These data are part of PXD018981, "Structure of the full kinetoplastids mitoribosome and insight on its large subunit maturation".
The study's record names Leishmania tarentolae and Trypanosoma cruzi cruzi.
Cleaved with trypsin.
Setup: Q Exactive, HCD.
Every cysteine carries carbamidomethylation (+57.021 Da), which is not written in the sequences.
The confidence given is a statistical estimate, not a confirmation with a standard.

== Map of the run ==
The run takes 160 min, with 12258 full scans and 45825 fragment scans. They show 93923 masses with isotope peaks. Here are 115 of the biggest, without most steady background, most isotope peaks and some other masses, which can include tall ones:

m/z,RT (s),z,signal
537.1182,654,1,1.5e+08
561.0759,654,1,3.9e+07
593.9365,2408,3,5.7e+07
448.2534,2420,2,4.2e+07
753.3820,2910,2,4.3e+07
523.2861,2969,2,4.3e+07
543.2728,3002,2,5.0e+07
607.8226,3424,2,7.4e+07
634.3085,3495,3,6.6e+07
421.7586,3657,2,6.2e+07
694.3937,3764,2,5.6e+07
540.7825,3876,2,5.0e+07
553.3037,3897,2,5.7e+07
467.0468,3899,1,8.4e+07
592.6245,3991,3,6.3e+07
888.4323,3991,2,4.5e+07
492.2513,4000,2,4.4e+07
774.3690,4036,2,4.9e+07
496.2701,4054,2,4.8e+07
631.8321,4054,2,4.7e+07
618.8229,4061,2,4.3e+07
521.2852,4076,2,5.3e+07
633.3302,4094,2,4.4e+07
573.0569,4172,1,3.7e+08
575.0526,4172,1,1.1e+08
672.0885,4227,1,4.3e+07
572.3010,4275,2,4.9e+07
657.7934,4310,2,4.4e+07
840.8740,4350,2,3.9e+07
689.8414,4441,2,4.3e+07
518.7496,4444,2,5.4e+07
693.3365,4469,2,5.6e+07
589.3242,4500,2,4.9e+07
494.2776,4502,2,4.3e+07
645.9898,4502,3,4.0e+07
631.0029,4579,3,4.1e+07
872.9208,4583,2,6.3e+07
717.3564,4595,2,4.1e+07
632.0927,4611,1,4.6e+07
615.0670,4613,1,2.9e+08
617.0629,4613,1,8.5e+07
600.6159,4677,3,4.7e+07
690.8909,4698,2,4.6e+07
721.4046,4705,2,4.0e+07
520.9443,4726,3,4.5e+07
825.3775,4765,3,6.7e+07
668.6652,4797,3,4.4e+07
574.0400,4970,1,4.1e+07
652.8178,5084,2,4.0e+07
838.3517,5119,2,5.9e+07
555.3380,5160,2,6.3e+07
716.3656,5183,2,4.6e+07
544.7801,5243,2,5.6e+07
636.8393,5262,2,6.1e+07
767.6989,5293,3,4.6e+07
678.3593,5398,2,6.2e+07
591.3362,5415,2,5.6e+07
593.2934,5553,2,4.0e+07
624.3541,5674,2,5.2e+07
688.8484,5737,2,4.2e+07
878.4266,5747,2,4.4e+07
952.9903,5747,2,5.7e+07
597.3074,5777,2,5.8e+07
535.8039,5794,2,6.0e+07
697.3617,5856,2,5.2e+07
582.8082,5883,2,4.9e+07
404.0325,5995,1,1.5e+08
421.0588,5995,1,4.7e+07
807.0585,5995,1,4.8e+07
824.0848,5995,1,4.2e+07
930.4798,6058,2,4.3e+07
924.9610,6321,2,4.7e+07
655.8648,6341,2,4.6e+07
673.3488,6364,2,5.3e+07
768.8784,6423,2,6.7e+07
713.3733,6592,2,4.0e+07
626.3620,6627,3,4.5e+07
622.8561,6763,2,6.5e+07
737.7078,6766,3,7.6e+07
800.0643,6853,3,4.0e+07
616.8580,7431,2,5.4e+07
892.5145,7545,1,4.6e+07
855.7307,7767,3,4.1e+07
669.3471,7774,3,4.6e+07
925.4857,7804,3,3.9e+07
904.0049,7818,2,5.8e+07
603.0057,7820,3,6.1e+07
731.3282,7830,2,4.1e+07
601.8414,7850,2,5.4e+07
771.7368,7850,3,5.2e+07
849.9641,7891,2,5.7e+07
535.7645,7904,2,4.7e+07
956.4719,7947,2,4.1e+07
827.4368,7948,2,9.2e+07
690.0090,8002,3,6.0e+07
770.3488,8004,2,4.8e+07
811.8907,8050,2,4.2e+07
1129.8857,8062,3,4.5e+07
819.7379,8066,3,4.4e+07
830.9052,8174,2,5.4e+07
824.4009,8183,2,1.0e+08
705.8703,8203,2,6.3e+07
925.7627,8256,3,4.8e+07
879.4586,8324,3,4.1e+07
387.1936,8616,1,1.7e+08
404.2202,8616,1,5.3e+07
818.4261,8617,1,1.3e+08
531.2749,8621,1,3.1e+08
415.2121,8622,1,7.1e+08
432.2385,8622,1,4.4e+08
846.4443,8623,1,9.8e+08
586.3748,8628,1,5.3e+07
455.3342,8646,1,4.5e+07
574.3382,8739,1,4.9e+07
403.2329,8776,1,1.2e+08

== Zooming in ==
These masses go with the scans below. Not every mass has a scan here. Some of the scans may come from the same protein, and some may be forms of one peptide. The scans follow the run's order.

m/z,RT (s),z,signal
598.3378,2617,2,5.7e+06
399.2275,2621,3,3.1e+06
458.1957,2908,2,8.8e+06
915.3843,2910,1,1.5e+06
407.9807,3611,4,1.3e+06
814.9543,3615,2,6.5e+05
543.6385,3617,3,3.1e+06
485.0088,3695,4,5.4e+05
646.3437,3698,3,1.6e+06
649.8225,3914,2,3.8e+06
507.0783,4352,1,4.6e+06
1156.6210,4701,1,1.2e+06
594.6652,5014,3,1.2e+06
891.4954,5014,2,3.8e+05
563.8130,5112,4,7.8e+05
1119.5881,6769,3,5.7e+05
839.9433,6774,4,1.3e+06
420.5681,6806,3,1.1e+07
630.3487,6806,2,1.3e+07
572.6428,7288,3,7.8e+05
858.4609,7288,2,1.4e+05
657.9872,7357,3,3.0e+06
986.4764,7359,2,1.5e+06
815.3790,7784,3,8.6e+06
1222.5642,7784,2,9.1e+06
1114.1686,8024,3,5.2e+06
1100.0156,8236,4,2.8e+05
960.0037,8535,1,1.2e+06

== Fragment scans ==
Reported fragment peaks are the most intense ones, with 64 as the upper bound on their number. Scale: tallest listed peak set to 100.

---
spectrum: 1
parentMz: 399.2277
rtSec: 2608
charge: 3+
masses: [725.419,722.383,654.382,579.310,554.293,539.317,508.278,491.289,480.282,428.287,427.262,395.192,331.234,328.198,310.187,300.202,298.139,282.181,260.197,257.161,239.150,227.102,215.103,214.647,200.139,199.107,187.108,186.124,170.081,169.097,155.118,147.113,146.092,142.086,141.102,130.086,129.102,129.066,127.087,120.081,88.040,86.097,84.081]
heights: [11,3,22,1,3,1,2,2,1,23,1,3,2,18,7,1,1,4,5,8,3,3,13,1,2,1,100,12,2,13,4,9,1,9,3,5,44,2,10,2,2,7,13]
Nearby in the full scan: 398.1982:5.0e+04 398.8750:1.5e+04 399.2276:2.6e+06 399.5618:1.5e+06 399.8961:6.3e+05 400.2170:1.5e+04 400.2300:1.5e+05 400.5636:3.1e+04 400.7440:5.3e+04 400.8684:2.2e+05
What each peak is: 147.113 -> y_1, 260.197 -> y_2, 331.234 -> y_3, 428.287 -> y_4, 214.647 -> y_4^2, 654.382 -> y_6, 725.419 -> y_7, 427.262 -> y_8^2, 491.289 -> y_10^2, 215.103 -> b_2, 129.102 -> y_1-H2O, 130.086 -> y_1-NH3, 539.317 -> y_5-H2O, 88.040 -> a_1, 187.108 -> a_2, 129.066 -> AG internal, 141.102 -> AP-CO internal, 169.097 -> AP internal, 186.124 -> GK internal, 199.107 -> PE-CO internal, 200.139 -> KA internal, 227.102 -> PE internal, 257.161 -> AGK internal, 282.181 -> PAI internal, 298.139 -> APE internal, 328.198 -> AGKA internal, 395.192 -> APEP internal, 508.278 -> PEPAI internal, 84.081 -> imm(K-NH3), 86.097 -> imm(L/I)
What it could be:
* DVAGKAPEPAIK 99%

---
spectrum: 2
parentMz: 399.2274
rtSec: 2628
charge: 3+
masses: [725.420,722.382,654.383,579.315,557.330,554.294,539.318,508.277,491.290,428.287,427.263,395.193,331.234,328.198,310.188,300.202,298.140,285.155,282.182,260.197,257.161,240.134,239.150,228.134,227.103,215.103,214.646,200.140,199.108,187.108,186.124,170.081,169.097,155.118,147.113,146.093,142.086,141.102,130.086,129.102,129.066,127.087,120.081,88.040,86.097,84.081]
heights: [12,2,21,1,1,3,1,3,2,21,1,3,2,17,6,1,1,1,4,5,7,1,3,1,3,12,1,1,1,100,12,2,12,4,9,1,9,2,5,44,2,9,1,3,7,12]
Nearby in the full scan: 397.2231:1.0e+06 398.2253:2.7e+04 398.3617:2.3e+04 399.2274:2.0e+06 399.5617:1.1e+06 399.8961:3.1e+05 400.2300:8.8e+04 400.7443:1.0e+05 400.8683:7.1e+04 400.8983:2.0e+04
Same precursor as scan 1 and at about the same time. Recurring here: scan 1's y_2, y_3, y_4, y_4^2, y_6, y_7, y_8^2 and y_10^2.
What each peak is: 147.113 -> y_1, 260.197 -> y_2, 331.234 -> y_3, 428.287 -> y_4, 214.646 -> y_4^2, 557.330 -> y_5, 654.383 -> y_6, 725.420 -> y_7, 427.263 -> y_8^2, 491.290 -> y_10^2, 215.103 -> b_2, 129.102 -> y_1-H2O, 130.086 -> y_1-NH3, 539.318 -> y_5-H2O, 88.040 -> a_1, 187.108 -> a_2, 129.066 -> AG internal, 141.102 -> AP-CO internal, 169.097 -> AP internal, 186.124 -> GK internal, 199.108 -> PE-CO internal, 200.140 -> KA internal, 227.103 -> PE internal, 228.134 -> VAG internal, 257.161 -> AGK internal, 282.182 -> PAI internal, 298.140 -> APE internal, 328.198 -> AGKA internal, 395.193 -> APEP internal, 508.277 -> PEPAI internal, 84.081 -> imm(K-NH3), 86.097 -> imm(L/I)
What it could be:
* DVAGKAPEPAIK 99%

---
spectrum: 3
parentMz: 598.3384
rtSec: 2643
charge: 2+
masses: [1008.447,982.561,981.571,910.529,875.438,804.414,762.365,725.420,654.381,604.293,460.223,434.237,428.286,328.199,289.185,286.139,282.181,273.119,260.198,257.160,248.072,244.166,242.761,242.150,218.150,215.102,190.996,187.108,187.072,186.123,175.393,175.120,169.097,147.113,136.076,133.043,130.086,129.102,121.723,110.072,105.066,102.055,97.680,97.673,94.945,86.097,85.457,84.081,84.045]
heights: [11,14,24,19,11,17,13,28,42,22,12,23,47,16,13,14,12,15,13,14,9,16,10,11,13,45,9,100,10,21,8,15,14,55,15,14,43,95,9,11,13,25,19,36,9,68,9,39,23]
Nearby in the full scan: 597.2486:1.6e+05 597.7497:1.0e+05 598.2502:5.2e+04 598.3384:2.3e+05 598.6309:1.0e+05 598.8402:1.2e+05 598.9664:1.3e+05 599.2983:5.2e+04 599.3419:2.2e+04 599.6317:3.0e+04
Same neutral mass as scan 1, at another charge. The peaks in common include that scan's b_2, y_1, y_2, y_4, y_6 and y_7.
What each peak is: 147.113 -> y_1, 260.198 -> y_2, 428.286 -> y_4, 654.381 -> y_6, 725.420 -> y_7, 910.529 -> y_9, 981.571 -> y_10, 215.102 -> b_2, 286.139 -> b_3, 129.102 -> y_1-H2O, 130.086 -> y_1-NH3, 187.108 -> a_2, 169.097 -> AP internal, 186.123 -> GK internal, 257.160 -> AGK internal, 282.181 -> PAI internal, 328.199 -> AGKA internal, 84.045 -> imm(E-H2O), 84.081 -> imm(K-NH3), 86.097 -> imm(L/I), 102.055 -> imm(E)
What it could be:
* DVAGKAPEPAIK 99%

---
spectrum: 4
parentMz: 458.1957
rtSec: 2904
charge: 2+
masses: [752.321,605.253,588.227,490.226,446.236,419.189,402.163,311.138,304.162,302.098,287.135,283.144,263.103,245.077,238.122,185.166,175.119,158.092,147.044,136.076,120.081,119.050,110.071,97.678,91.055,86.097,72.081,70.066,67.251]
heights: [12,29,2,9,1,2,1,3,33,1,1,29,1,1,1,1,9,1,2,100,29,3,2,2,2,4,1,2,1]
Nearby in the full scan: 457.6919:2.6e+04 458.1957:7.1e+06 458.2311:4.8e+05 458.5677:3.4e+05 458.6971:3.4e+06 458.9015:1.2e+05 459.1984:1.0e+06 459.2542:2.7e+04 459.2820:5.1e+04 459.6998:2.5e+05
What each peak is: 175.119 -> y_1, 304.162 -> y_2, 419.189 -> y_3, 490.226 -> y_4, 605.253 -> y_5, 752.321 -> y_6, 311.138 -> b_2, 158.092 -> y_1-NH3, 287.135 -> y_2-NH3, 402.163 -> y_3-NH3, 588.227 -> y_5-NH3, 283.144 -> a_2, 245.077 -> DE internal, 263.103 -> FD internal, 302.098 -> DAD internal, 120.081 -> imm(F), 136.076 -> imm(Y)
What it could be:
* YFDADER 99%

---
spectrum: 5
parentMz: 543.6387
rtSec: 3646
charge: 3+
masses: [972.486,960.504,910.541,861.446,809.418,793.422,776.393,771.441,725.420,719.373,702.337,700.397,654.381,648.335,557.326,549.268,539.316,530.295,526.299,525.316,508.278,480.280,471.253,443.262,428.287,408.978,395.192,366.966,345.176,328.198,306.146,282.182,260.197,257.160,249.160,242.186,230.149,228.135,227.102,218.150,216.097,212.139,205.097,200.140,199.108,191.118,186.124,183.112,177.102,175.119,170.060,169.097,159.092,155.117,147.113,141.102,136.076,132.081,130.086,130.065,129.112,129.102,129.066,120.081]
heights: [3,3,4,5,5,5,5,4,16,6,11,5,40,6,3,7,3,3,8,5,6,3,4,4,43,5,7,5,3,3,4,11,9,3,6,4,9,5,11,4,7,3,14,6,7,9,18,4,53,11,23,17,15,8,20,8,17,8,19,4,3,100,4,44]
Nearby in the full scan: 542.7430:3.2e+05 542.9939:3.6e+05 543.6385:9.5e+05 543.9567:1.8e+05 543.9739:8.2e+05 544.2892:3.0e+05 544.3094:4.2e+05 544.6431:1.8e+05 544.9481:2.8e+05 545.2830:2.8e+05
Compared with scan 3, the neutral mass is about 433.23 Da heavier. The peaks in common include that scan's y_1, y_2, y_4, y_6, y_7 and y_9. Shifted by that mass: scan 3's b_2 to 648.335 (b_6 here), b_3 to 719.373 (b_7 here).
What each peak is: 147.113 -> y_1, 260.197 -> y_2, 428.287 -> y_4, 557.326 -> y_5, 654.381 -> y_6, 725.420 -> y_7, 910.541 -> y_9, 205.097 -> b_2, 306.146 -> b_3, 549.268 -> b_5, 648.335 -> b_6, 719.373 -> b_7, 776.393 -> b_8, 129.102 -> y_1-H2O, 130.086 -> y_1-NH3, 242.186 -> y_2-H2O, 539.316 -> y_5-H2O, 177.102 -> a_2, 129.066 -> AG internal, 141.102 -> AP-CO internal, 169.097 -> AP internal, 186.124 -> GK internal, 199.108 -> PE-CO internal, 200.140 -> KA internal, 212.139 -> TK-H2O internal, 227.102 -> PE internal, 228.135 -> VAG internal, 230.149 -> TK internal, 257.160 -> AGK internal, 282.182 -> PAI internal, 328.198 -> AGKA internal, 345.176 -> TKD internal, 395.192 -> APEP internal, 508.278 -> PEPAI internal, 120.081 -> imm(F)
What it could be:
* GFTKDVAGKAPEPAIK 99%

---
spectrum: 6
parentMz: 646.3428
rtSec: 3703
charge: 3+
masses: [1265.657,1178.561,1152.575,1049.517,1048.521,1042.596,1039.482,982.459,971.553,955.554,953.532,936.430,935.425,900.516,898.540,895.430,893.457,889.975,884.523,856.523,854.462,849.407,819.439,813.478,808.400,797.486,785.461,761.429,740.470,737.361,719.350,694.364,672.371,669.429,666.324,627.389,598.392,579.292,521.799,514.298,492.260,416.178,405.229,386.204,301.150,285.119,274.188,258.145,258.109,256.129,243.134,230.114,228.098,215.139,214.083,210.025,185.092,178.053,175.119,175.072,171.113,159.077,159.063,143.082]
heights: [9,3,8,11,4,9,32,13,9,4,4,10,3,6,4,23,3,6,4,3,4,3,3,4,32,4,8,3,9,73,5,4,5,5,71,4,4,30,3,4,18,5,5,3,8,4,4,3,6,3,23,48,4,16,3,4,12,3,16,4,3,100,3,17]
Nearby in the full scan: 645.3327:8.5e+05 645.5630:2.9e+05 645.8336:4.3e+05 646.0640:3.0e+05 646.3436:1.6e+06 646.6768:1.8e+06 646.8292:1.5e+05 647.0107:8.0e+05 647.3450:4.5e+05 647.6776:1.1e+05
What each peak is: 175.119 -> y_1, 274.188 -> y_2, 405.229 -> y_3, 492.260 -> y_4, 579.292 -> y_5, 666.324 -> y_6, 737.361 -> y_7, 808.400 -> y_8, 895.430 -> y_9, 982.459 -> y_10, 1039.482 -> y_11, 1152.575 -> y_12, 1265.657 -> y_13, 761.429 -> y_15^2, 854.462 -> y_17^2, 889.975 -> y_18^2, 159.077 -> b_2, 230.114 -> b_3, 301.150 -> b_4, 416.178 -> b_5, 672.371 -> b_7, 898.540 -> b_9, 955.554 -> b_10, 1042.596 -> b_11, 521.799 -> b_11^2, 719.350 -> y_7-H2O, 143.082 -> AA internal, 171.113 -> LG internal, 175.072 -> SS internal, 258.109 -> AAD internal, 258.145 -> LGS internal, 386.204 -> AADK internal
What it could be:
* SAAADKKLLGSSAASSSMVR 99%

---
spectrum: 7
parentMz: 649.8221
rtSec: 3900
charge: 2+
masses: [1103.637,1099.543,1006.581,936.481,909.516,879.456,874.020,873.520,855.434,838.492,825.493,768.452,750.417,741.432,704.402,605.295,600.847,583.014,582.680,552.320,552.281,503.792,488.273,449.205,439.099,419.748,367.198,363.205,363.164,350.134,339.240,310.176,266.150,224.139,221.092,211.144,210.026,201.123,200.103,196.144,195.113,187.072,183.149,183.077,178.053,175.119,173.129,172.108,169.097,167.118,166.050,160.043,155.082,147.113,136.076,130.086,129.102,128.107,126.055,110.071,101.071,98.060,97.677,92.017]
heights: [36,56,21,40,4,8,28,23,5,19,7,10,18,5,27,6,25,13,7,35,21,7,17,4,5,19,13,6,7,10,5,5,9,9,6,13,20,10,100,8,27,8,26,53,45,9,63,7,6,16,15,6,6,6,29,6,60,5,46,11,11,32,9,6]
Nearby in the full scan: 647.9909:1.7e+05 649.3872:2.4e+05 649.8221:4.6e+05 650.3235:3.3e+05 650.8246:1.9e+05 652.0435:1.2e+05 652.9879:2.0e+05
What each peak is: 147.113 -> y_1, 310.176 -> y_2, 367.198 -> y_3, 552.281 -> y_5, 750.417 -> y_7, 879.456 -> y_8, 936.481 -> y_9, 1099.543 -> y_10, 200.103 -> b_2, 363.164 -> b_3, 129.102 -> y_1-H2O, 130.086 -> y_1-NH3, 605.295 -> y_11-H2O^2, 183.077 -> b_2-NH3, 172.108 -> a_2, 350.134 -> YGE internal, 449.205 -> YGEV internal, 101.071 -> imm(Q), 136.076 -> imm(Y)
What it could be:
* AQYGEVVGQGYK 99%

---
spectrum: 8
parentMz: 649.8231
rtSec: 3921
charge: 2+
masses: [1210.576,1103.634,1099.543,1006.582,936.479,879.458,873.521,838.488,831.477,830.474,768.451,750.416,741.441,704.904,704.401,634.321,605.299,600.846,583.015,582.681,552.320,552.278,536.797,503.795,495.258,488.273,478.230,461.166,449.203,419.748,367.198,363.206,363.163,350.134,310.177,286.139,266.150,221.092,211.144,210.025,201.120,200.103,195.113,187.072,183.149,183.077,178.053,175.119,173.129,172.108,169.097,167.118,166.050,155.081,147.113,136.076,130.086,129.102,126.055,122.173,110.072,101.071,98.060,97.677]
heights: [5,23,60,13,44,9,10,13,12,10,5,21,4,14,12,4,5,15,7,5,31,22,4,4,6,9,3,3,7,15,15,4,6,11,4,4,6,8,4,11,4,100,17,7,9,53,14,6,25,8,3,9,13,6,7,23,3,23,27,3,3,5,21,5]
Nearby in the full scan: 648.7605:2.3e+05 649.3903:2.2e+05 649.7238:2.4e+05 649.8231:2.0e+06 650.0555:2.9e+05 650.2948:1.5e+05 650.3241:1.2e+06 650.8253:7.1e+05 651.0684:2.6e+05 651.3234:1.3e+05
Same precursor as scan 7 and at about the same time. Shared peaks include scan 7's y_1, y_2, y_3, y_5, y_7, y_8, y_9 and y_10.
What each peak is: 147.113 -> y_1, 310.177 -> y_2, 367.198 -> y_3, 495.258 -> y_4, 552.278 -> y_5, 750.416 -> y_7, 879.458 -> y_8, 936.479 -> y_9, 1099.543 -> y_10, 200.103 -> b_2, 363.163 -> b_3, 129.102 -> y_1-H2O, 130.086 -> y_1-NH3, 478.230 -> y_4-NH3, 634.321 -> y_6-NH3, 1210.576 -> y_11-NH3, 605.299 -> y_11-H2O^2, 183.077 -> b_2-NH3, 172.108 -> a_2, 187.072 -> GE internal, 221.092 -> YG internal, 286.139 -> GEV internal, 350.134 -> YGE internal, 449.203 -> YGEV internal, 101.071 -> imm(Q), 136.076 -> imm(Y)
What it could be:
* AQYGEVVGQGYK 99%

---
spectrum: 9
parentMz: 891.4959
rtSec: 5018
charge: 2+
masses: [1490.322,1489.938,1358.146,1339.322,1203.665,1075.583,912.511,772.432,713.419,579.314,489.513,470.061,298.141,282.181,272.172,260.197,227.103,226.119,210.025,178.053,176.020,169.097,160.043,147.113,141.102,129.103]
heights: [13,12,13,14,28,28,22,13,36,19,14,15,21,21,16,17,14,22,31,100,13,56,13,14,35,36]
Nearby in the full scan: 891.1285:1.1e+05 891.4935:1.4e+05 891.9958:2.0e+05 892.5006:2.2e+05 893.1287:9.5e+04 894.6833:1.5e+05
What each peak is: 147.113 -> y_1, 260.197 -> y_2, 713.419 -> y_6, 912.511 -> y_8, 1075.583 -> y_9, 1203.665 -> y_10, 169.097 -> b_2, 298.141 -> b_3, 579.314 -> b_6, 129.103 -> y_1-H2O, 141.102 -> a_2, 226.119 -> QP internal, 227.103 -> PE internal, 282.181 -> PAI internal
What it could be:
* APEPAIKYAQPQEVLK 99%

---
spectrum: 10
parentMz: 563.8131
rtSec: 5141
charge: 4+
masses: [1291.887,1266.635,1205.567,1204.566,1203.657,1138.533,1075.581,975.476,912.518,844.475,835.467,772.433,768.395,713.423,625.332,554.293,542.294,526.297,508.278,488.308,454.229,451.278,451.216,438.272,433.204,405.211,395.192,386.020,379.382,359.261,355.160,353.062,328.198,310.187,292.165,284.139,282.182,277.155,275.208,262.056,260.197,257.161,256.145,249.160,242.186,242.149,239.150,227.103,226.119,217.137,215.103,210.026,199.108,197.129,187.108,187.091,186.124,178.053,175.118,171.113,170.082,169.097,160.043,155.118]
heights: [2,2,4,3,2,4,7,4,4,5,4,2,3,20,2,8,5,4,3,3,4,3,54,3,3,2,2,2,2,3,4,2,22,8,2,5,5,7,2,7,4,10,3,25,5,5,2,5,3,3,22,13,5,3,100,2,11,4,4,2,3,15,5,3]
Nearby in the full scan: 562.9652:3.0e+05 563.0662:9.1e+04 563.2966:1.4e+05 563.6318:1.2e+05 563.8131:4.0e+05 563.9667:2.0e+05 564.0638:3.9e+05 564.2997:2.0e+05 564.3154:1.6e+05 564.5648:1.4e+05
Relative to scan 9, this peptide measures about 470.25 Da heavier. Recurring here: that scan's y_2, y_6, y_8 and y_9. Shifted by that mass: that scan's b_3 to 768.395 (b_8 here).
What each peak is: 260.197 -> y_2, 359.261 -> y_3, 488.308 -> y_4, 713.423 -> y_6, 912.518 -> y_8, 1075.581 -> y_9, 215.103 -> b_2, 542.294 -> b_6, 768.395 -> b_8, 242.186 -> y_2-H2O, 454.229 -> b_5-NH3, 187.108 -> a_2, 257.161 -> AGK internal, 282.182 -> PAI internal, 328.198 -> AGKA internal, 355.160 -> PQE internal, 395.192 -> APEP internal, 508.278 -> PEPAI internal
What it could be:
* DVAGKAPEPAIKYAQPQEVLK 99%

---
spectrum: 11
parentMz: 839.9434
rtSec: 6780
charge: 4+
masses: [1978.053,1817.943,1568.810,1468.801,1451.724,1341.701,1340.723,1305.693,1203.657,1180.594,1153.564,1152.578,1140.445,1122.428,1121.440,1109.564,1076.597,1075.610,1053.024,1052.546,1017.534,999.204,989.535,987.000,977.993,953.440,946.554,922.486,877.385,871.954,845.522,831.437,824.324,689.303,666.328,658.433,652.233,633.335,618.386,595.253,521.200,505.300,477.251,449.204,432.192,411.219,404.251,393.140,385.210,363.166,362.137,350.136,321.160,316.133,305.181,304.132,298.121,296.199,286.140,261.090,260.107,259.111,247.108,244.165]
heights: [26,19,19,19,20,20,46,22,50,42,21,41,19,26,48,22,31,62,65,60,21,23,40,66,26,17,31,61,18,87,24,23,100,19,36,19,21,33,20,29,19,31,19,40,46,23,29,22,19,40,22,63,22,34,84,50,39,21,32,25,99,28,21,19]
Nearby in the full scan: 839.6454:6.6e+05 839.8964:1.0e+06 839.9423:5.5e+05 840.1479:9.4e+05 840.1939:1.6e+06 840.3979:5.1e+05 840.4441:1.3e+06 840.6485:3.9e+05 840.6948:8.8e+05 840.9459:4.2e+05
What each peak is: 305.181 -> y_3, 404.251 -> y_4, 505.300 -> y_5, 618.386 -> y_6, 845.522 -> y_9, 946.554 -> y_10, 1075.610 -> y_11, 1203.657 -> y_12, 1340.723 -> y_13, 1468.801 -> y_14, 1978.053 -> y_19, 989.535 -> y_19^2, 1305.693 -> y_25^2, 363.166 -> b_3, 1451.724 -> y_14-NH3, 286.140 -> GEV internal, 296.199 -> VPV internal, 350.136 -> YGE internal, 385.210 -> GEVV internal, 449.204 -> YGEV internal
What it could be:
* AQYGEVVGQGYKVPVVDVQHQETGAVLTVSAK 90%

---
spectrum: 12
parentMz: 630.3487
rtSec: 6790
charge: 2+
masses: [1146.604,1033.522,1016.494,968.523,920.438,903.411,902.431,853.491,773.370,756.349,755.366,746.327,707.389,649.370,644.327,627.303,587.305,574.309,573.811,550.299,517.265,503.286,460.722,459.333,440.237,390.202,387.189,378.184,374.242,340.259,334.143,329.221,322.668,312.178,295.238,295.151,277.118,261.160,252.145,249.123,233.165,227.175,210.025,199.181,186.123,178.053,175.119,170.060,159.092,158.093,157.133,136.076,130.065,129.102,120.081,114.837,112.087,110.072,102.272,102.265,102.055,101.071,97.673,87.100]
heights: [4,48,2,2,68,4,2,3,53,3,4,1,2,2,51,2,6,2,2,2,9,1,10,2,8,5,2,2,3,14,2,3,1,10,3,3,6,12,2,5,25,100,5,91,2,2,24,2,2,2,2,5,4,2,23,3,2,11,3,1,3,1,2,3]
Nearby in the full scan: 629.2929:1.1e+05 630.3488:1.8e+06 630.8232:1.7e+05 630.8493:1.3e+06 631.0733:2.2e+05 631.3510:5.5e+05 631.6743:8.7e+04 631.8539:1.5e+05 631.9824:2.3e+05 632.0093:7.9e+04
What each peak is: 175.119 -> y_1, 312.178 -> y_2, 440.237 -> y_3, 587.305 -> y_4, 644.327 -> y_5, 322.668 -> y_5^2, 773.370 -> y_6, 387.189 -> y_6^2, 920.438 -> y_7, 460.722 -> y_7^2, 1033.522 -> y_8, 517.265 -> y_8^2, 1146.604 -> y_9, 573.811 -> y_9^2, 227.175 -> b_2, 340.259 -> b_3, 158.093 -> y_1-NH3, 295.151 -> y_2-NH3, 627.303 -> y_5-NH3, 755.366 -> y_6-H2O, 756.349 -> y_6-NH3, 378.184 -> y_6-H2O^2, 902.431 -> y_7-H2O, 903.411 -> y_7-NH3, 1016.494 -> y_8-NH3, 199.181 -> a_2, 233.165 -> LF-CO internal, 249.123 -> FE-CO internal, 261.160 -> LF internal, 277.118 -> FE internal, 374.242 -> LLF internal, 390.202 -> LFE internal, 503.286 -> LLFE internal, 101.071 -> imm(Q), 102.055 -> imm(E), 110.072 -> imm(H), 112.087 -> imm(R-NH3), 120.081 -> imm(F), 574.309 -> y_9^2 isotope
What it could be:
* LLLFEGFQHR 99%

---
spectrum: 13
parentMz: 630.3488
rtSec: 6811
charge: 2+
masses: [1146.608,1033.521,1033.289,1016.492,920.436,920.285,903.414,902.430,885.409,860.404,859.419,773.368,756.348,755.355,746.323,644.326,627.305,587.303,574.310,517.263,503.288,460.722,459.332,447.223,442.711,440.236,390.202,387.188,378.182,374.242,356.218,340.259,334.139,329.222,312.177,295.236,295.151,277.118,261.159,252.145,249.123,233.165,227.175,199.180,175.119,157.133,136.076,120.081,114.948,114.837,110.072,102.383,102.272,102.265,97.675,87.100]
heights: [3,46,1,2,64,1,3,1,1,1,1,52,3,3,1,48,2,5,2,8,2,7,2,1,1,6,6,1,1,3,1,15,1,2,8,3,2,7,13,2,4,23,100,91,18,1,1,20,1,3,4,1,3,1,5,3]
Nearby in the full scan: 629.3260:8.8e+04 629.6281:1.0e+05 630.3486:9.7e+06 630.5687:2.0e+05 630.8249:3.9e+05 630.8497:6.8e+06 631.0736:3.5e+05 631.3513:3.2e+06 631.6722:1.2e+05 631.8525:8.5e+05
Same precursor as scan 12 and at about the same time. Shared peaks include scan 12's y_5, y_6, y_6^2, y_7, y_7^2, y_8, y_8^2 and y_9.
What each peak is: 175.119 -> y_1, 312.177 -> y_2, 440.236 -> y_3, 587.303 -> y_4, 644.326 -> y_5, 773.368 -> y_6, 387.188 -> y_6^2, 920.436 -> y_7, 460.722 -> y_7^2, 1033.521 -> y_8, 517.263 -> y_8^2, 1146.608 -> y_9, 227.175 -> b_2, 340.259 -> b_3, 295.151 -> y_2-NH3, 627.305 -> y_5-NH3, 755.355 -> y_6-H2O, 756.348 -> y_6-NH3, 378.182 -> y_6-H2O^2, 902.430 -> y_7-H2O, 903.414 -> y_7-NH3, 1016.492 -> y_8-NH3, 199.180 -> a_2, 233.165 -> LF-CO internal, 249.123 -> FE-CO internal, 261.159 -> LF internal, 277.118 -> FE internal, 334.139 -> FEG internal, 374.242 -> LLF internal, 390.202 -> LFE internal, 447.223 -> LFEG internal, 503.288 -> LLFE internal, 110.072 -> imm(H), 120.081 -> imm(F)
What it could be:
* LLLFEGFQHR 99%

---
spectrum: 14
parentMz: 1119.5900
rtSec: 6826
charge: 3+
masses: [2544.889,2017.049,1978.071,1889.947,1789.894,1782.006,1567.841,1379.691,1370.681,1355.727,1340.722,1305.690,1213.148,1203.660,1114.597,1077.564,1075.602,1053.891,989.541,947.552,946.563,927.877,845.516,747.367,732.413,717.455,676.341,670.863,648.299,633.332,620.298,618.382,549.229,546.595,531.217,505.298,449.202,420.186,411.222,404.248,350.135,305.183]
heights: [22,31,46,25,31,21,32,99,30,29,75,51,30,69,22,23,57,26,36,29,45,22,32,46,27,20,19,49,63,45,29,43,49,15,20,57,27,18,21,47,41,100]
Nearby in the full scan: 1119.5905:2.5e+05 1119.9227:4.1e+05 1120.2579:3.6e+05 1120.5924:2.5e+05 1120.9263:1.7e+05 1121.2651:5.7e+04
Same neutral mass as scan 11, in a different charge state. Shared peaks include that scan's y_9, y_10, y_11, y_12, y_13, y_19, y_19^2 and y_25^2.
What each peak is: 305.183 -> y_3, 404.248 -> y_4, 505.298 -> y_5, 618.382 -> y_6, 717.455 -> y_7, 845.516 -> y_9, 946.563 -> y_10, 1075.602 -> y_11, 1203.660 -> y_12, 1340.722 -> y_13, 670.863 -> y_13^2, 1567.841 -> y_15, 1978.071 -> y_19, 989.541 -> y_19^2, 1213.148 -> y_23^2, 1305.690 -> y_25^2, 420.186 -> b_4, 549.229 -> b_5, 648.299 -> b_6, 747.367 -> b_7, 1379.691 -> b_13, 1789.894 -> b_17, 2017.049 -> b_19, 1077.564 -> b_20^2, 531.217 -> b_5-H2O, 350.135 -> YGE internal, 411.222 -> PVVD internal, 449.202 -> YGEV internal
What it could be:
* AQYGEVVGQGYKVPVVDVQHQETGAVLTVSAK 99%

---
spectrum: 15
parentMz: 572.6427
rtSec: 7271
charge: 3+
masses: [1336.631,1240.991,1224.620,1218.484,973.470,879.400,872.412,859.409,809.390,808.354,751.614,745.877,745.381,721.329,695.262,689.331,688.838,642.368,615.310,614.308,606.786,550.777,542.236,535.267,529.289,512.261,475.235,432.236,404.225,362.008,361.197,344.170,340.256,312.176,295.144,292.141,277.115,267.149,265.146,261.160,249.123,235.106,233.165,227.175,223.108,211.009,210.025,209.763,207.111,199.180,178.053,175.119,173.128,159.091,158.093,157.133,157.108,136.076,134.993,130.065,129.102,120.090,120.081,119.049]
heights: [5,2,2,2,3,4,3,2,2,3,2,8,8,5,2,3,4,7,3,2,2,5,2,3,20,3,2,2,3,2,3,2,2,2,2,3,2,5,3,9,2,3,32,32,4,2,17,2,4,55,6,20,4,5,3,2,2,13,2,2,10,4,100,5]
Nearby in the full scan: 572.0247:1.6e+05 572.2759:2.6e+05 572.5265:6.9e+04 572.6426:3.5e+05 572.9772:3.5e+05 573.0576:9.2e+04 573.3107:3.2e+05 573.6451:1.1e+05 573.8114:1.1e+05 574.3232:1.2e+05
Relative to scan 13, the neutral mass is about 456.22 Da heavier. Shared peaks include scan 13's b_2, b_3 and y_1. Moved by the same mass, divided by the ion's charge: scan 13's y_6^2 to 615.310 (y_9^2 here), y_7^2 to 688.838 (y_10^2 here), y_8^2 to 745.381 (y_11^2 here).
What each peak is: 175.119 -> y_1, 475.235 -> y_3, 550.777 -> y_8^2, 615.310 -> y_9^2, 688.838 -> y_10^2, 745.381 -> y_11^2, 227.175 -> b_2, 340.256 -> b_3, 157.108 -> y_1-H2O, 158.093 -> y_1-NH3, 614.308 -> y_4-NH3, 606.786 -> y_9-NH3^2, 199.180 -> a_2, 120.081 -> imm(F), 159.091 -> imm(W), 745.877 -> y_11^2 isotope
What it could be:
* LLLFEGFQHRWNR 98%
Probably mixed in: LFFSYGPHPEHTDDIPAWR, charge 4, m/z 572.03; its peaks: 261.160 -> b_2, 361.197 -> y_2, 432.236 -> y_3, 529.289 -> y_4, 642.368 -> y_5, 973.470 -> y_8, 1336.631 -> y_11

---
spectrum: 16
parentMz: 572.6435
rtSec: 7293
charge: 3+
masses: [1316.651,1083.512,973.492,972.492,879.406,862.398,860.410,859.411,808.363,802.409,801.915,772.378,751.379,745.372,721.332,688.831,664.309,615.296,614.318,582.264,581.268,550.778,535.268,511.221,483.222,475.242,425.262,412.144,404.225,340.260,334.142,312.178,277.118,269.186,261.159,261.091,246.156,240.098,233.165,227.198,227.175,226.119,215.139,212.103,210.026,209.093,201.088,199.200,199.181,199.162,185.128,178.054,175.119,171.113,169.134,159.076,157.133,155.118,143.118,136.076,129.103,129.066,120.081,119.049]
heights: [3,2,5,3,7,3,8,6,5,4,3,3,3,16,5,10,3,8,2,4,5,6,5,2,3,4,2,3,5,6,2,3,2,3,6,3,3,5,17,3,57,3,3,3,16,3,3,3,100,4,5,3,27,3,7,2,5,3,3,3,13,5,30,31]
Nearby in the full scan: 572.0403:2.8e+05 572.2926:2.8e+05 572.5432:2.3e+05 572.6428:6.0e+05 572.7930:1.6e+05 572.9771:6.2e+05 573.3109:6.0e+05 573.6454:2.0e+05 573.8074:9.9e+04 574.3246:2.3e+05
Same precursor as scan 15 and at about the same time. The peaks in common include that scan's b_2, b_3, y_1, y_3, y_8^2, y_9^2, y_10^2 and y_11^2.
What each peak is: 175.119 -> y_1, 475.242 -> y_3, 550.778 -> y_8^2, 615.296 -> y_9^2, 688.831 -> y_10^2, 745.372 -> y_11^2, 801.915 -> y_12^2, 227.175 -> b_2, 340.260 -> b_3, 614.318 -> y_4-NH3, 751.379 -> y_5-NH3, 1083.512 -> y_8-NH3, 199.181 -> a_2, 233.165 -> LF-CO internal, 261.159 -> LF internal, 277.118 -> FE internal, 334.142 -> FEG internal, 120.081 -> imm(F)
What it could be:
* LLLFEGFQHRWNR 99%

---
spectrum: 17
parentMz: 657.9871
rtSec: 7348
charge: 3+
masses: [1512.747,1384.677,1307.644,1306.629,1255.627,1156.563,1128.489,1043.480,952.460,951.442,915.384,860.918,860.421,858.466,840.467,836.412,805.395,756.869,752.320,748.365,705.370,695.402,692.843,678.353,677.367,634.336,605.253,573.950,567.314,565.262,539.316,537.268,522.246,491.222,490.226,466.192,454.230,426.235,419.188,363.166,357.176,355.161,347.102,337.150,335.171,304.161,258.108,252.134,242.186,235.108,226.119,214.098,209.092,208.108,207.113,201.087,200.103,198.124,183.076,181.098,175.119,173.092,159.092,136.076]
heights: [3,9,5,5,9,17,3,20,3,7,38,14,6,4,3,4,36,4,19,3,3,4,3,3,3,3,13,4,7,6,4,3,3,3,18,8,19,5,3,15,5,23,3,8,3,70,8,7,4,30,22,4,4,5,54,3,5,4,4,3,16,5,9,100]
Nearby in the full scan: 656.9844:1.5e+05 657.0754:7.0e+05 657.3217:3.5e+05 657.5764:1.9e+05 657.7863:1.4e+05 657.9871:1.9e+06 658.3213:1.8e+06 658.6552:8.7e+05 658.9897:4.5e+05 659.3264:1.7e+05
Against scan 4, this peptide measures about 1056.56 Da heavier. The peaks in common include that scan's y_1, y_2, y_3, y_4, y_5 and y_6.
What each peak is: 175.119 -> y_1, 304.161 -> y_2, 419.188 -> y_3, 490.226 -> y_4, 605.253 -> y_5, 752.320 -> y_6, 915.384 -> y_7, 1043.480 -> y_8, 522.246 -> y_8^2, 1156.563 -> y_9, 1255.627 -> y_10, 1384.677 -> y_11, 692.843 -> y_11^2, 756.869 -> y_12^2, 805.395 -> y_13^2, 537.268 -> y_13^3, 235.108 -> b_2, 363.166 -> b_3, 860.421 -> y_14-H2O^2, 860.918 -> y_14-NH3^2, 207.113 -> a_2, 335.171 -> a_3, 198.124 -> QP-CO internal, 200.103 -> AQ internal, 226.119 -> QP internal, 242.186 -> LK internal, 258.108 -> QE internal, 337.150 -> PQE-H2O internal, 355.161 -> PQE internal, 357.176 -> QEV internal, 454.230 -> PQEV internal, 567.314 -> PQEVL internal, 136.076 -> imm(Y)
What it could be:
* YAQPQEVLKYFDADER 99%

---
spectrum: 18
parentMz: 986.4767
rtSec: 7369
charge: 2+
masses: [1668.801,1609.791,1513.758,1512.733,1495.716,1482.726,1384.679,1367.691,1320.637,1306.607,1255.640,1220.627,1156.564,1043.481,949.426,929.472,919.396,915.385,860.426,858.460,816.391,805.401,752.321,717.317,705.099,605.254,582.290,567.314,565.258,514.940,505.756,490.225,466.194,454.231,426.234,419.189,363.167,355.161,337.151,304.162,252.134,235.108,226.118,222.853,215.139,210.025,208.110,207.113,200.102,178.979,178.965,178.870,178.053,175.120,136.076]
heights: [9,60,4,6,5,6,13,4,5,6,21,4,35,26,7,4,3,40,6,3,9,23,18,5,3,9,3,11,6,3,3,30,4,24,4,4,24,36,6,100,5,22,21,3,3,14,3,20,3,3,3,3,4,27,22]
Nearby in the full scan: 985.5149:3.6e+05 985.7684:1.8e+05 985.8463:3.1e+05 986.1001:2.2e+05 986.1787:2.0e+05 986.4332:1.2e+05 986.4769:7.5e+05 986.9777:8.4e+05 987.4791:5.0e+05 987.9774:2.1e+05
The same neutral mass as scan 17, in a different charge state and at about the same time. Recurring here: that scan's y_5, y_6, y_7, y_8, y_9, y_10, y_11 and y_13^2.
What each peak is: 175.120 -> y_1, 304.162 -> y_2, 419.189 -> y_3, 490.225 -> y_4, 605.254 -> y_5, 752.321 -> y_6, 915.385 -> y_7, 1043.481 -> y_8, 1156.564 -> y_9, 1255.640 -> y_10, 1384.679 -> y_11, 1512.733 -> y_12, 1609.791 -> y_13, 805.401 -> y_13^2, 235.108 -> b_2, 363.167 -> b_3, 717.317 -> b_6, 816.391 -> b_7, 929.472 -> b_8, 1220.627 -> b_10, 1367.691 -> b_11, 1482.726 -> b_12, 1668.801 -> b_14, 1495.716 -> y_12-NH3, 860.426 -> y_14-H2O^2, 207.113 -> a_2, 200.102 -> AQ internal, 226.118 -> QP internal, 337.151 -> PQE-H2O internal, 355.161 -> PQE internal, 454.231 -> PQEV internal, 567.314 -> PQEVL internal, 136.076 -> imm(Y)
What it could be:
* YAQPQEVLKYFDADER 99%

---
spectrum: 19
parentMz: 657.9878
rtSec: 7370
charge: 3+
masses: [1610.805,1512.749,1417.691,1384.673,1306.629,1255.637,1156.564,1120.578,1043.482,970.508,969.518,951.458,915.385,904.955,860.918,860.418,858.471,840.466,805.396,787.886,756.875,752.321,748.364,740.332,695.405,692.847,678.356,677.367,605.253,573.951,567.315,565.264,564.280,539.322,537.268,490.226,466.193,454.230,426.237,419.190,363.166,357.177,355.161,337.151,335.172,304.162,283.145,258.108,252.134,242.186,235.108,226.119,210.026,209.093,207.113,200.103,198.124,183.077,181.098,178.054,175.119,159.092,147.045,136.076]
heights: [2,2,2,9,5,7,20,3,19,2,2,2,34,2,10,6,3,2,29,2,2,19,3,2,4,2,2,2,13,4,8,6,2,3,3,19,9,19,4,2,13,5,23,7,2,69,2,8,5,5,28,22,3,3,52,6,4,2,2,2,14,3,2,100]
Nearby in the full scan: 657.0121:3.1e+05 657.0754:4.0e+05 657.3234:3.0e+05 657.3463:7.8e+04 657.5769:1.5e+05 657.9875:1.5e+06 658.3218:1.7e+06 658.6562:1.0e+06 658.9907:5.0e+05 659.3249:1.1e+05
Same precursor as scan 17 and at about the same time. The peaks in common include scan 17's y_8, y_9, y_10, y_11, y_11^2, y_12^2, y_13^2 and y_13^3.
What each peak is: 175.119 -> y_1, 304.162 -> y_2, 419.190 -> y_3, 490.226 -> y_4, 605.253 -> y_5, 752.321 -> y_6, 915.385 -> y_7, 1043.482 -> y_8, 1156.564 -> y_9, 1255.637 -> y_10, 1384.673 -> y_11, 692.847 -> y_11^2, 756.875 -> y_12^2, 805.396 -> y_13^2, 537.268 -> y_13^3, 235.108 -> b_2, 363.166 -> b_3, 748.364 -> y_12-NH3^2, 860.418 -> y_14-H2O^2, 860.918 -> y_14-NH3^2, 207.113 -> a_2, 335.172 -> a_3, 198.124 -> QP-CO internal, 200.103 -> AQ internal, 226.119 -> QP internal, 242.186 -> LK internal, 258.108 -> QE internal, 337.151 -> PQE-H2O internal, 355.161 -> PQE internal, 357.177 -> QEV internal, 454.230 -> PQEV internal, 567.315 -> PQEVL internal, 695.405 -> PQEVLK internal, 136.076 -> imm(Y)
What it could be:
* YAQPQEVLKYFDADER 99%

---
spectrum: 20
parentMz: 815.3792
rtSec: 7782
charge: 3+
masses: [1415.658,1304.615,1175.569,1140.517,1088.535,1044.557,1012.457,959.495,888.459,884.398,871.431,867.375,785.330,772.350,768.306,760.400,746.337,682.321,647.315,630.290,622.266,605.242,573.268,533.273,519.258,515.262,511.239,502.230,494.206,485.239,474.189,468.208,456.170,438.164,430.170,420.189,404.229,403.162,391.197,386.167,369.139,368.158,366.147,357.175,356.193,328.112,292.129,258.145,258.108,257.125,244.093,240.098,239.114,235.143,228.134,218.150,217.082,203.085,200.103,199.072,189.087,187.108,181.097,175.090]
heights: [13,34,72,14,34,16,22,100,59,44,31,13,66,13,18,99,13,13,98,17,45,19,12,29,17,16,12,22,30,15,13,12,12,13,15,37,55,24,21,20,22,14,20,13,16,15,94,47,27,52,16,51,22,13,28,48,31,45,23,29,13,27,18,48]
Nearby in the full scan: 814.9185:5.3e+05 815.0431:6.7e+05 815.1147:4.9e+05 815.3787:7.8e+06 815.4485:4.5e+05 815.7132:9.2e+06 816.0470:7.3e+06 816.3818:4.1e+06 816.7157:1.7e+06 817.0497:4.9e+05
What each peak is: 218.150 -> y_2, 404.229 -> y_3, 533.273 -> y_4, 647.315 -> y_5, 760.400 -> y_6, 888.459 -> y_7, 959.495 -> y_8, 1088.535 -> y_9, 1175.569 -> y_10, 1304.615 -> y_11, 203.085 -> b_2, 366.147 -> b_3, 494.206 -> b_4, 622.266 -> b_5, 785.330 -> b_6, 884.398 -> b_7, 1012.457 -> b_8, 1140.517 -> b_9, 515.262 -> y_4-H2O, 630.290 -> y_5-NH3, 871.431 -> y_7-NH3, 772.350 -> y_13-NH3^2, 605.242 -> b_5-NH3, 768.306 -> b_6-NH3, 867.375 -> b_7-NH3, 175.090 -> a_2, 189.087 -> ES-CO internal, 199.072 -> ES-H2O internal, 200.103 -> AQ internal, 217.082 -> ES internal, 228.134 -> VQ internal, 240.098 -> QE-H2O internal, 244.093 -> NE internal, 257.125 -> QQ internal, 258.108 -> QE internal, 292.129 -> YQ internal, 356.193 -> VQQ internal, 357.175 -> LNE internal, 368.158 -> QQE-H2O internal, 386.167 -> QQE internal, 391.197 -> QYV internal, 420.189 -> YQQ internal, 430.170 -> NEW internal, 485.239 -> VQQE internal, 519.258 -> QQYV internal
What it could be:
* AMYQQYVQQESEAQLNEWAK 99%

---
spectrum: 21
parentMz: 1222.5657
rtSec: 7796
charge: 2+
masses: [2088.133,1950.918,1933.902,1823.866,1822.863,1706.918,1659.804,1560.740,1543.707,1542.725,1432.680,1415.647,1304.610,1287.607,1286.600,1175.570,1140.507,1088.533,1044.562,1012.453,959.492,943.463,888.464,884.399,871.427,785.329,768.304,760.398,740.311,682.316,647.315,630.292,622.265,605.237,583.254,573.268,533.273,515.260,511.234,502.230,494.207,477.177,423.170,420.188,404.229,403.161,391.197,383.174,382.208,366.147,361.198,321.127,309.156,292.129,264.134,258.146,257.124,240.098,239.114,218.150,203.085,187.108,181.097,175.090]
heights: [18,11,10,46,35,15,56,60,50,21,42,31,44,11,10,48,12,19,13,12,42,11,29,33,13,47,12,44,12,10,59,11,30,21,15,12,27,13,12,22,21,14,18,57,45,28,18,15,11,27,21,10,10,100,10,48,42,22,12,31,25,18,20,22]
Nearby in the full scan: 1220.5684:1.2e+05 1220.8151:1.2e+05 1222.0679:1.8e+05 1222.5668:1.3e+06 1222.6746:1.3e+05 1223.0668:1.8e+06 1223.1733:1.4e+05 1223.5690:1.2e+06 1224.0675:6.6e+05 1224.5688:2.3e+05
Same neutral mass as scan 20, at another charge and at about the same time. Recurring here: that scan's y_4, y_5, y_6, y_7, y_8, y_9, y_10 and y_11.
What each peak is: 218.150 -> y_2, 404.229 -> y_3, 533.273 -> y_4, 647.315 -> y_5, 760.398 -> y_6, 888.464 -> y_7, 959.492 -> y_8, 1088.533 -> y_9, 1175.570 -> y_10, 1304.610 -> y_11, 1432.680 -> y_12, 1560.740 -> y_13, 1659.804 -> y_14, 1822.863 -> y_15, 1950.918 -> y_16, 203.085 -> b_2, 366.147 -> b_3, 494.207 -> b_4, 622.265 -> b_5, 785.329 -> b_6, 884.399 -> b_7, 1012.453 -> b_8, 1140.507 -> b_9, 515.260 -> y_4-H2O, 630.292 -> y_5-NH3, 871.427 -> y_7-NH3, 1286.600 -> y_11-H2O, 1415.647 -> y_12-NH3, 1542.725 -> y_13-H2O, 1543.707 -> y_13-NH3, 1933.902 -> y_16-NH3, 477.177 -> b_4-NH3, 605.237 -> b_5-NH3, 768.304 -> b_6-NH3, 175.090 -> a_2, 257.124 -> QQ internal, 264.134 -> YQ-CO internal, 292.129 -> YQ internal, 391.197 -> QYV internal, 420.188 -> YQQ internal, 423.170 -> MYQ internal, 583.254 -> YQQY internal, 1287.607 -> y_11-H2O isotope, 1823.866 -> y_15 isotope
What it could be:
* AMYQQYVQQESEAQLNEWAK 99%

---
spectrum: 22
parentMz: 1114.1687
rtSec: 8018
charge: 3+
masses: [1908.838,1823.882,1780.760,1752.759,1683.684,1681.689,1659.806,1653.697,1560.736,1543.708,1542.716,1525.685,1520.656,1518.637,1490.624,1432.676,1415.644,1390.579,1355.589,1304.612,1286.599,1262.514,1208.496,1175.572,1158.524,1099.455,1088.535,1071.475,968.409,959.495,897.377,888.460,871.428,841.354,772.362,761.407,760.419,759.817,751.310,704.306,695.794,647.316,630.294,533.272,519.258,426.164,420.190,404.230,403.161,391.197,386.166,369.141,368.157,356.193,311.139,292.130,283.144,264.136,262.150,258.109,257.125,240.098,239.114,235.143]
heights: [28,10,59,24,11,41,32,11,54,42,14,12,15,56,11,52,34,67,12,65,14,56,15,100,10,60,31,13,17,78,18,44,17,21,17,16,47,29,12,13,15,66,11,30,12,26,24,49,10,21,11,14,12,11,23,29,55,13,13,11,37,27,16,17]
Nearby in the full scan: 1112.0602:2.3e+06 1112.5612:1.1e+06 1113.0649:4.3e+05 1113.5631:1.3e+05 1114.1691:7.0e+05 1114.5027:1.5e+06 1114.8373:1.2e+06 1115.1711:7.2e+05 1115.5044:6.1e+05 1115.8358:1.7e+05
Relative to scan 21, the neutral mass is about 896.37 Da heavier. The peaks in common include scan 21's y_7, y_8, y_9, y_10, y_11, y_12, y_13 and y_14. Shifted by that mass: that scan's b_2 to 1099.455 (b_9 here), b_3 to 1262.514 (b_10 here), b_4 to 1390.579 (b_11 here), b_5 to 1518.637 (b_12 here), b_6 to 1681.689 (b_13 here).
What each peak is: 404.230 -> y_3, 533.272 -> y_4, 647.316 -> y_5, 888.460 -> y_7, 959.495 -> y_8, 1088.535 -> y_9, 1175.572 -> y_10, 1304.612 -> y_11, 1432.676 -> y_12, 1560.736 -> y_13, 1659.806 -> y_14, 311.139 -> b_2, 426.164 -> b_3, 897.377 -> b_7, 968.409 -> b_8, 1099.455 -> b_9, 1262.514 -> b_10, 1390.579 -> b_11, 695.794 -> b_11^2, 1518.637 -> b_12, 759.817 -> b_12^2, 1681.689 -> b_13, 841.354 -> b_13^2, 1780.760 -> b_14, 1908.838 -> b_15, 630.294 -> y_5-NH3, 871.428 -> y_7-NH3, 1286.599 -> y_11-H2O, 1415.644 -> y_12-NH3, 1542.716 -> y_13-H2O, 1543.708 -> y_13-NH3, 772.362 -> y_13-NH3^2, 751.310 -> b_12-NH3^2, 283.144 -> a_2, 1653.697 -> a_13, 240.098 -> QE-H2O internal, 257.125 -> QQ internal, 258.109 -> QE internal, 264.136 -> YQ-CO internal, 292.130 -> YQ internal, 356.193 -> VQQ internal, 368.157 -> QQE-H2O internal, 386.166 -> QQE internal, 391.197 -> QYV internal, 420.190 -> YQQ internal, 519.258 -> QQYV internal
What it could be:
* YFDADERAMYQQYVQQESEAQLNEWAK 99%

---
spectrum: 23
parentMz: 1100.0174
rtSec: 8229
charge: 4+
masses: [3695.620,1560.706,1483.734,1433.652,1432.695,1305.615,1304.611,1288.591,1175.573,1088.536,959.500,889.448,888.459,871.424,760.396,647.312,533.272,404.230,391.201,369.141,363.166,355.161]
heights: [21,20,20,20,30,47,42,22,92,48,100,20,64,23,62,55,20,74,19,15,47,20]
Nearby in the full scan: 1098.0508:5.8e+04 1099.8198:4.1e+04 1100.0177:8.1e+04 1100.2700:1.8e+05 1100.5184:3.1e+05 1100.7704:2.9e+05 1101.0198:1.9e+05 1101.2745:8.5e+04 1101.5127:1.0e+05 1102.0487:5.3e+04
Relative to scan 22, this peptide measures about 1056.56 Da heavier. The peaks in common include scan 22's y_4, y_5, y_7, y_8, y_9, y_10, y_11 and y_13.
What each peak is: 404.230 -> y_3, 533.272 -> y_4, 647.312 -> y_5, 760.396 -> y_6, 888.459 -> y_7, 959.500 -> y_8, 1088.536 -> y_9, 1175.573 -> y_10, 1304.611 -> y_11, 1560.706 -> y_13, 363.166 -> b_3, 871.424 -> y_7-NH3, 355.161 -> PQE internal, 1305.615 -> y_11 isotope
What it could be:
* YAQPQEVLKYFDADERAMYQQYVQQESEAQLNEWAK 90%

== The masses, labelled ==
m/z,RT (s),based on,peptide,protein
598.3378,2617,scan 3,DVAGKAPEPAIK,Uncharacterized protein (A0A640KKQ5)
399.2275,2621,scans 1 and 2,DVAGKAPEPAIK,Uncharacterized protein (A0A640KKQ5)
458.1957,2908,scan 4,YFDADER,Uncharacterized protein (A0A640KKQ5)
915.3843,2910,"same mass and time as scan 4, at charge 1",YFDADER,Uncharacterized protein (A0A640KKQ5)
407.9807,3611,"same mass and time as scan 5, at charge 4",GFTKDVAGKAPEPAIK,Uncharacterized protein (A0A640KKQ5)
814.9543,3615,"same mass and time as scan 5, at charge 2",GFTKDVAGKAPEPAIK,Uncharacterized protein (A0A640KKQ5)
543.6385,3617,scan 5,GFTKDVAGKAPEPAIK,Uncharacterized protein (A0A640KKQ5)
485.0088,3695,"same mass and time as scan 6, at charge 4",SAAADKKLLGSSAASSSMVR,Uncharacterized protein (A0A640KKQ5)
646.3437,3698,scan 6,SAAADKKLLGSSAASSSMVR,Uncharacterized protein (A0A640KKQ5)
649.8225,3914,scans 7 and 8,AQYGEVVGQGYK,Uncharacterized protein (A0A640KKQ5)
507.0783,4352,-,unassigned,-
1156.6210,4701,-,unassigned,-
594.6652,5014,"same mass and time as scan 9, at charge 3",APEPAIKYAQPQEVLK,Uncharacterized protein (A0A640KKQ5)
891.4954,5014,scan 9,APEPAIKYAQPQEVLK,Uncharacterized protein (A0A640KKQ5)
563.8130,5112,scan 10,DVAGKAPEPAIKYAQPQEVLK,Uncharacterized protein (A0A640KKQ5)
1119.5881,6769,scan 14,AQYGEVVGQGYKVPVVDVQHQETGAVLTVSAK,Uncharacterized protein (A0A640KKQ5)
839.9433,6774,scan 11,AQYGEVVGQGYKVPVVDVQHQETGAVLTVSAK,Uncharacterized protein (A0A640KKQ5)
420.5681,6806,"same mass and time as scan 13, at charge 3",LLLFEGFQHR,Uncharacterized protein (A0A640KKQ5)
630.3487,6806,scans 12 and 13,LLLFEGFQHR,Uncharacterized protein (A0A640KKQ5)
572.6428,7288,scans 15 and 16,LLLFEGFQHRWNR,Uncharacterized protein (A0A640KKQ5)
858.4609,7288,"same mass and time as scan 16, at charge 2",LLLFEGFQHRWNR,Uncharacterized protein (A0A640KKQ5)
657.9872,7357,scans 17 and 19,YAQPQEVLKYFDADER,Uncharacterized protein (A0A640KKQ5)
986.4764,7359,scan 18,YAQPQEVLKYFDADER,Uncharacterized protein (A0A640KKQ5)
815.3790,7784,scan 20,AMYQQYVQQESEAQLNEWAK,Uncharacterized protein (A0A640KKQ5)
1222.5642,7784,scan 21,AMYQQYVQQESEAQLNEWAK,Uncharacterized protein (A0A640KKQ5)
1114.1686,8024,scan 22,YFDADERAMYQQYVQQESEAQLNEWAK,Uncharacterized protein (A0A640KKQ5)
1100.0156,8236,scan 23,YAQPQEVLKYFDADERAMYQQYVQQESEAQLNEWAK,Uncharacterized protein (A0A640KKQ5)
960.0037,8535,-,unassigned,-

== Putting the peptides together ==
- Scans 1, 2, 3, 4, 5, 6, 7, 8, 9, 10, 11, 12, 13, 14, 15, 16, 17, 18, 19, 20, 21, 22 and 23: 14 peptides of Uncharacterized protein (LtaPh_2719700, A0A640KKQ5). These scans cover residues 700-764, 776-807 and 812-831 of its 1249 residues.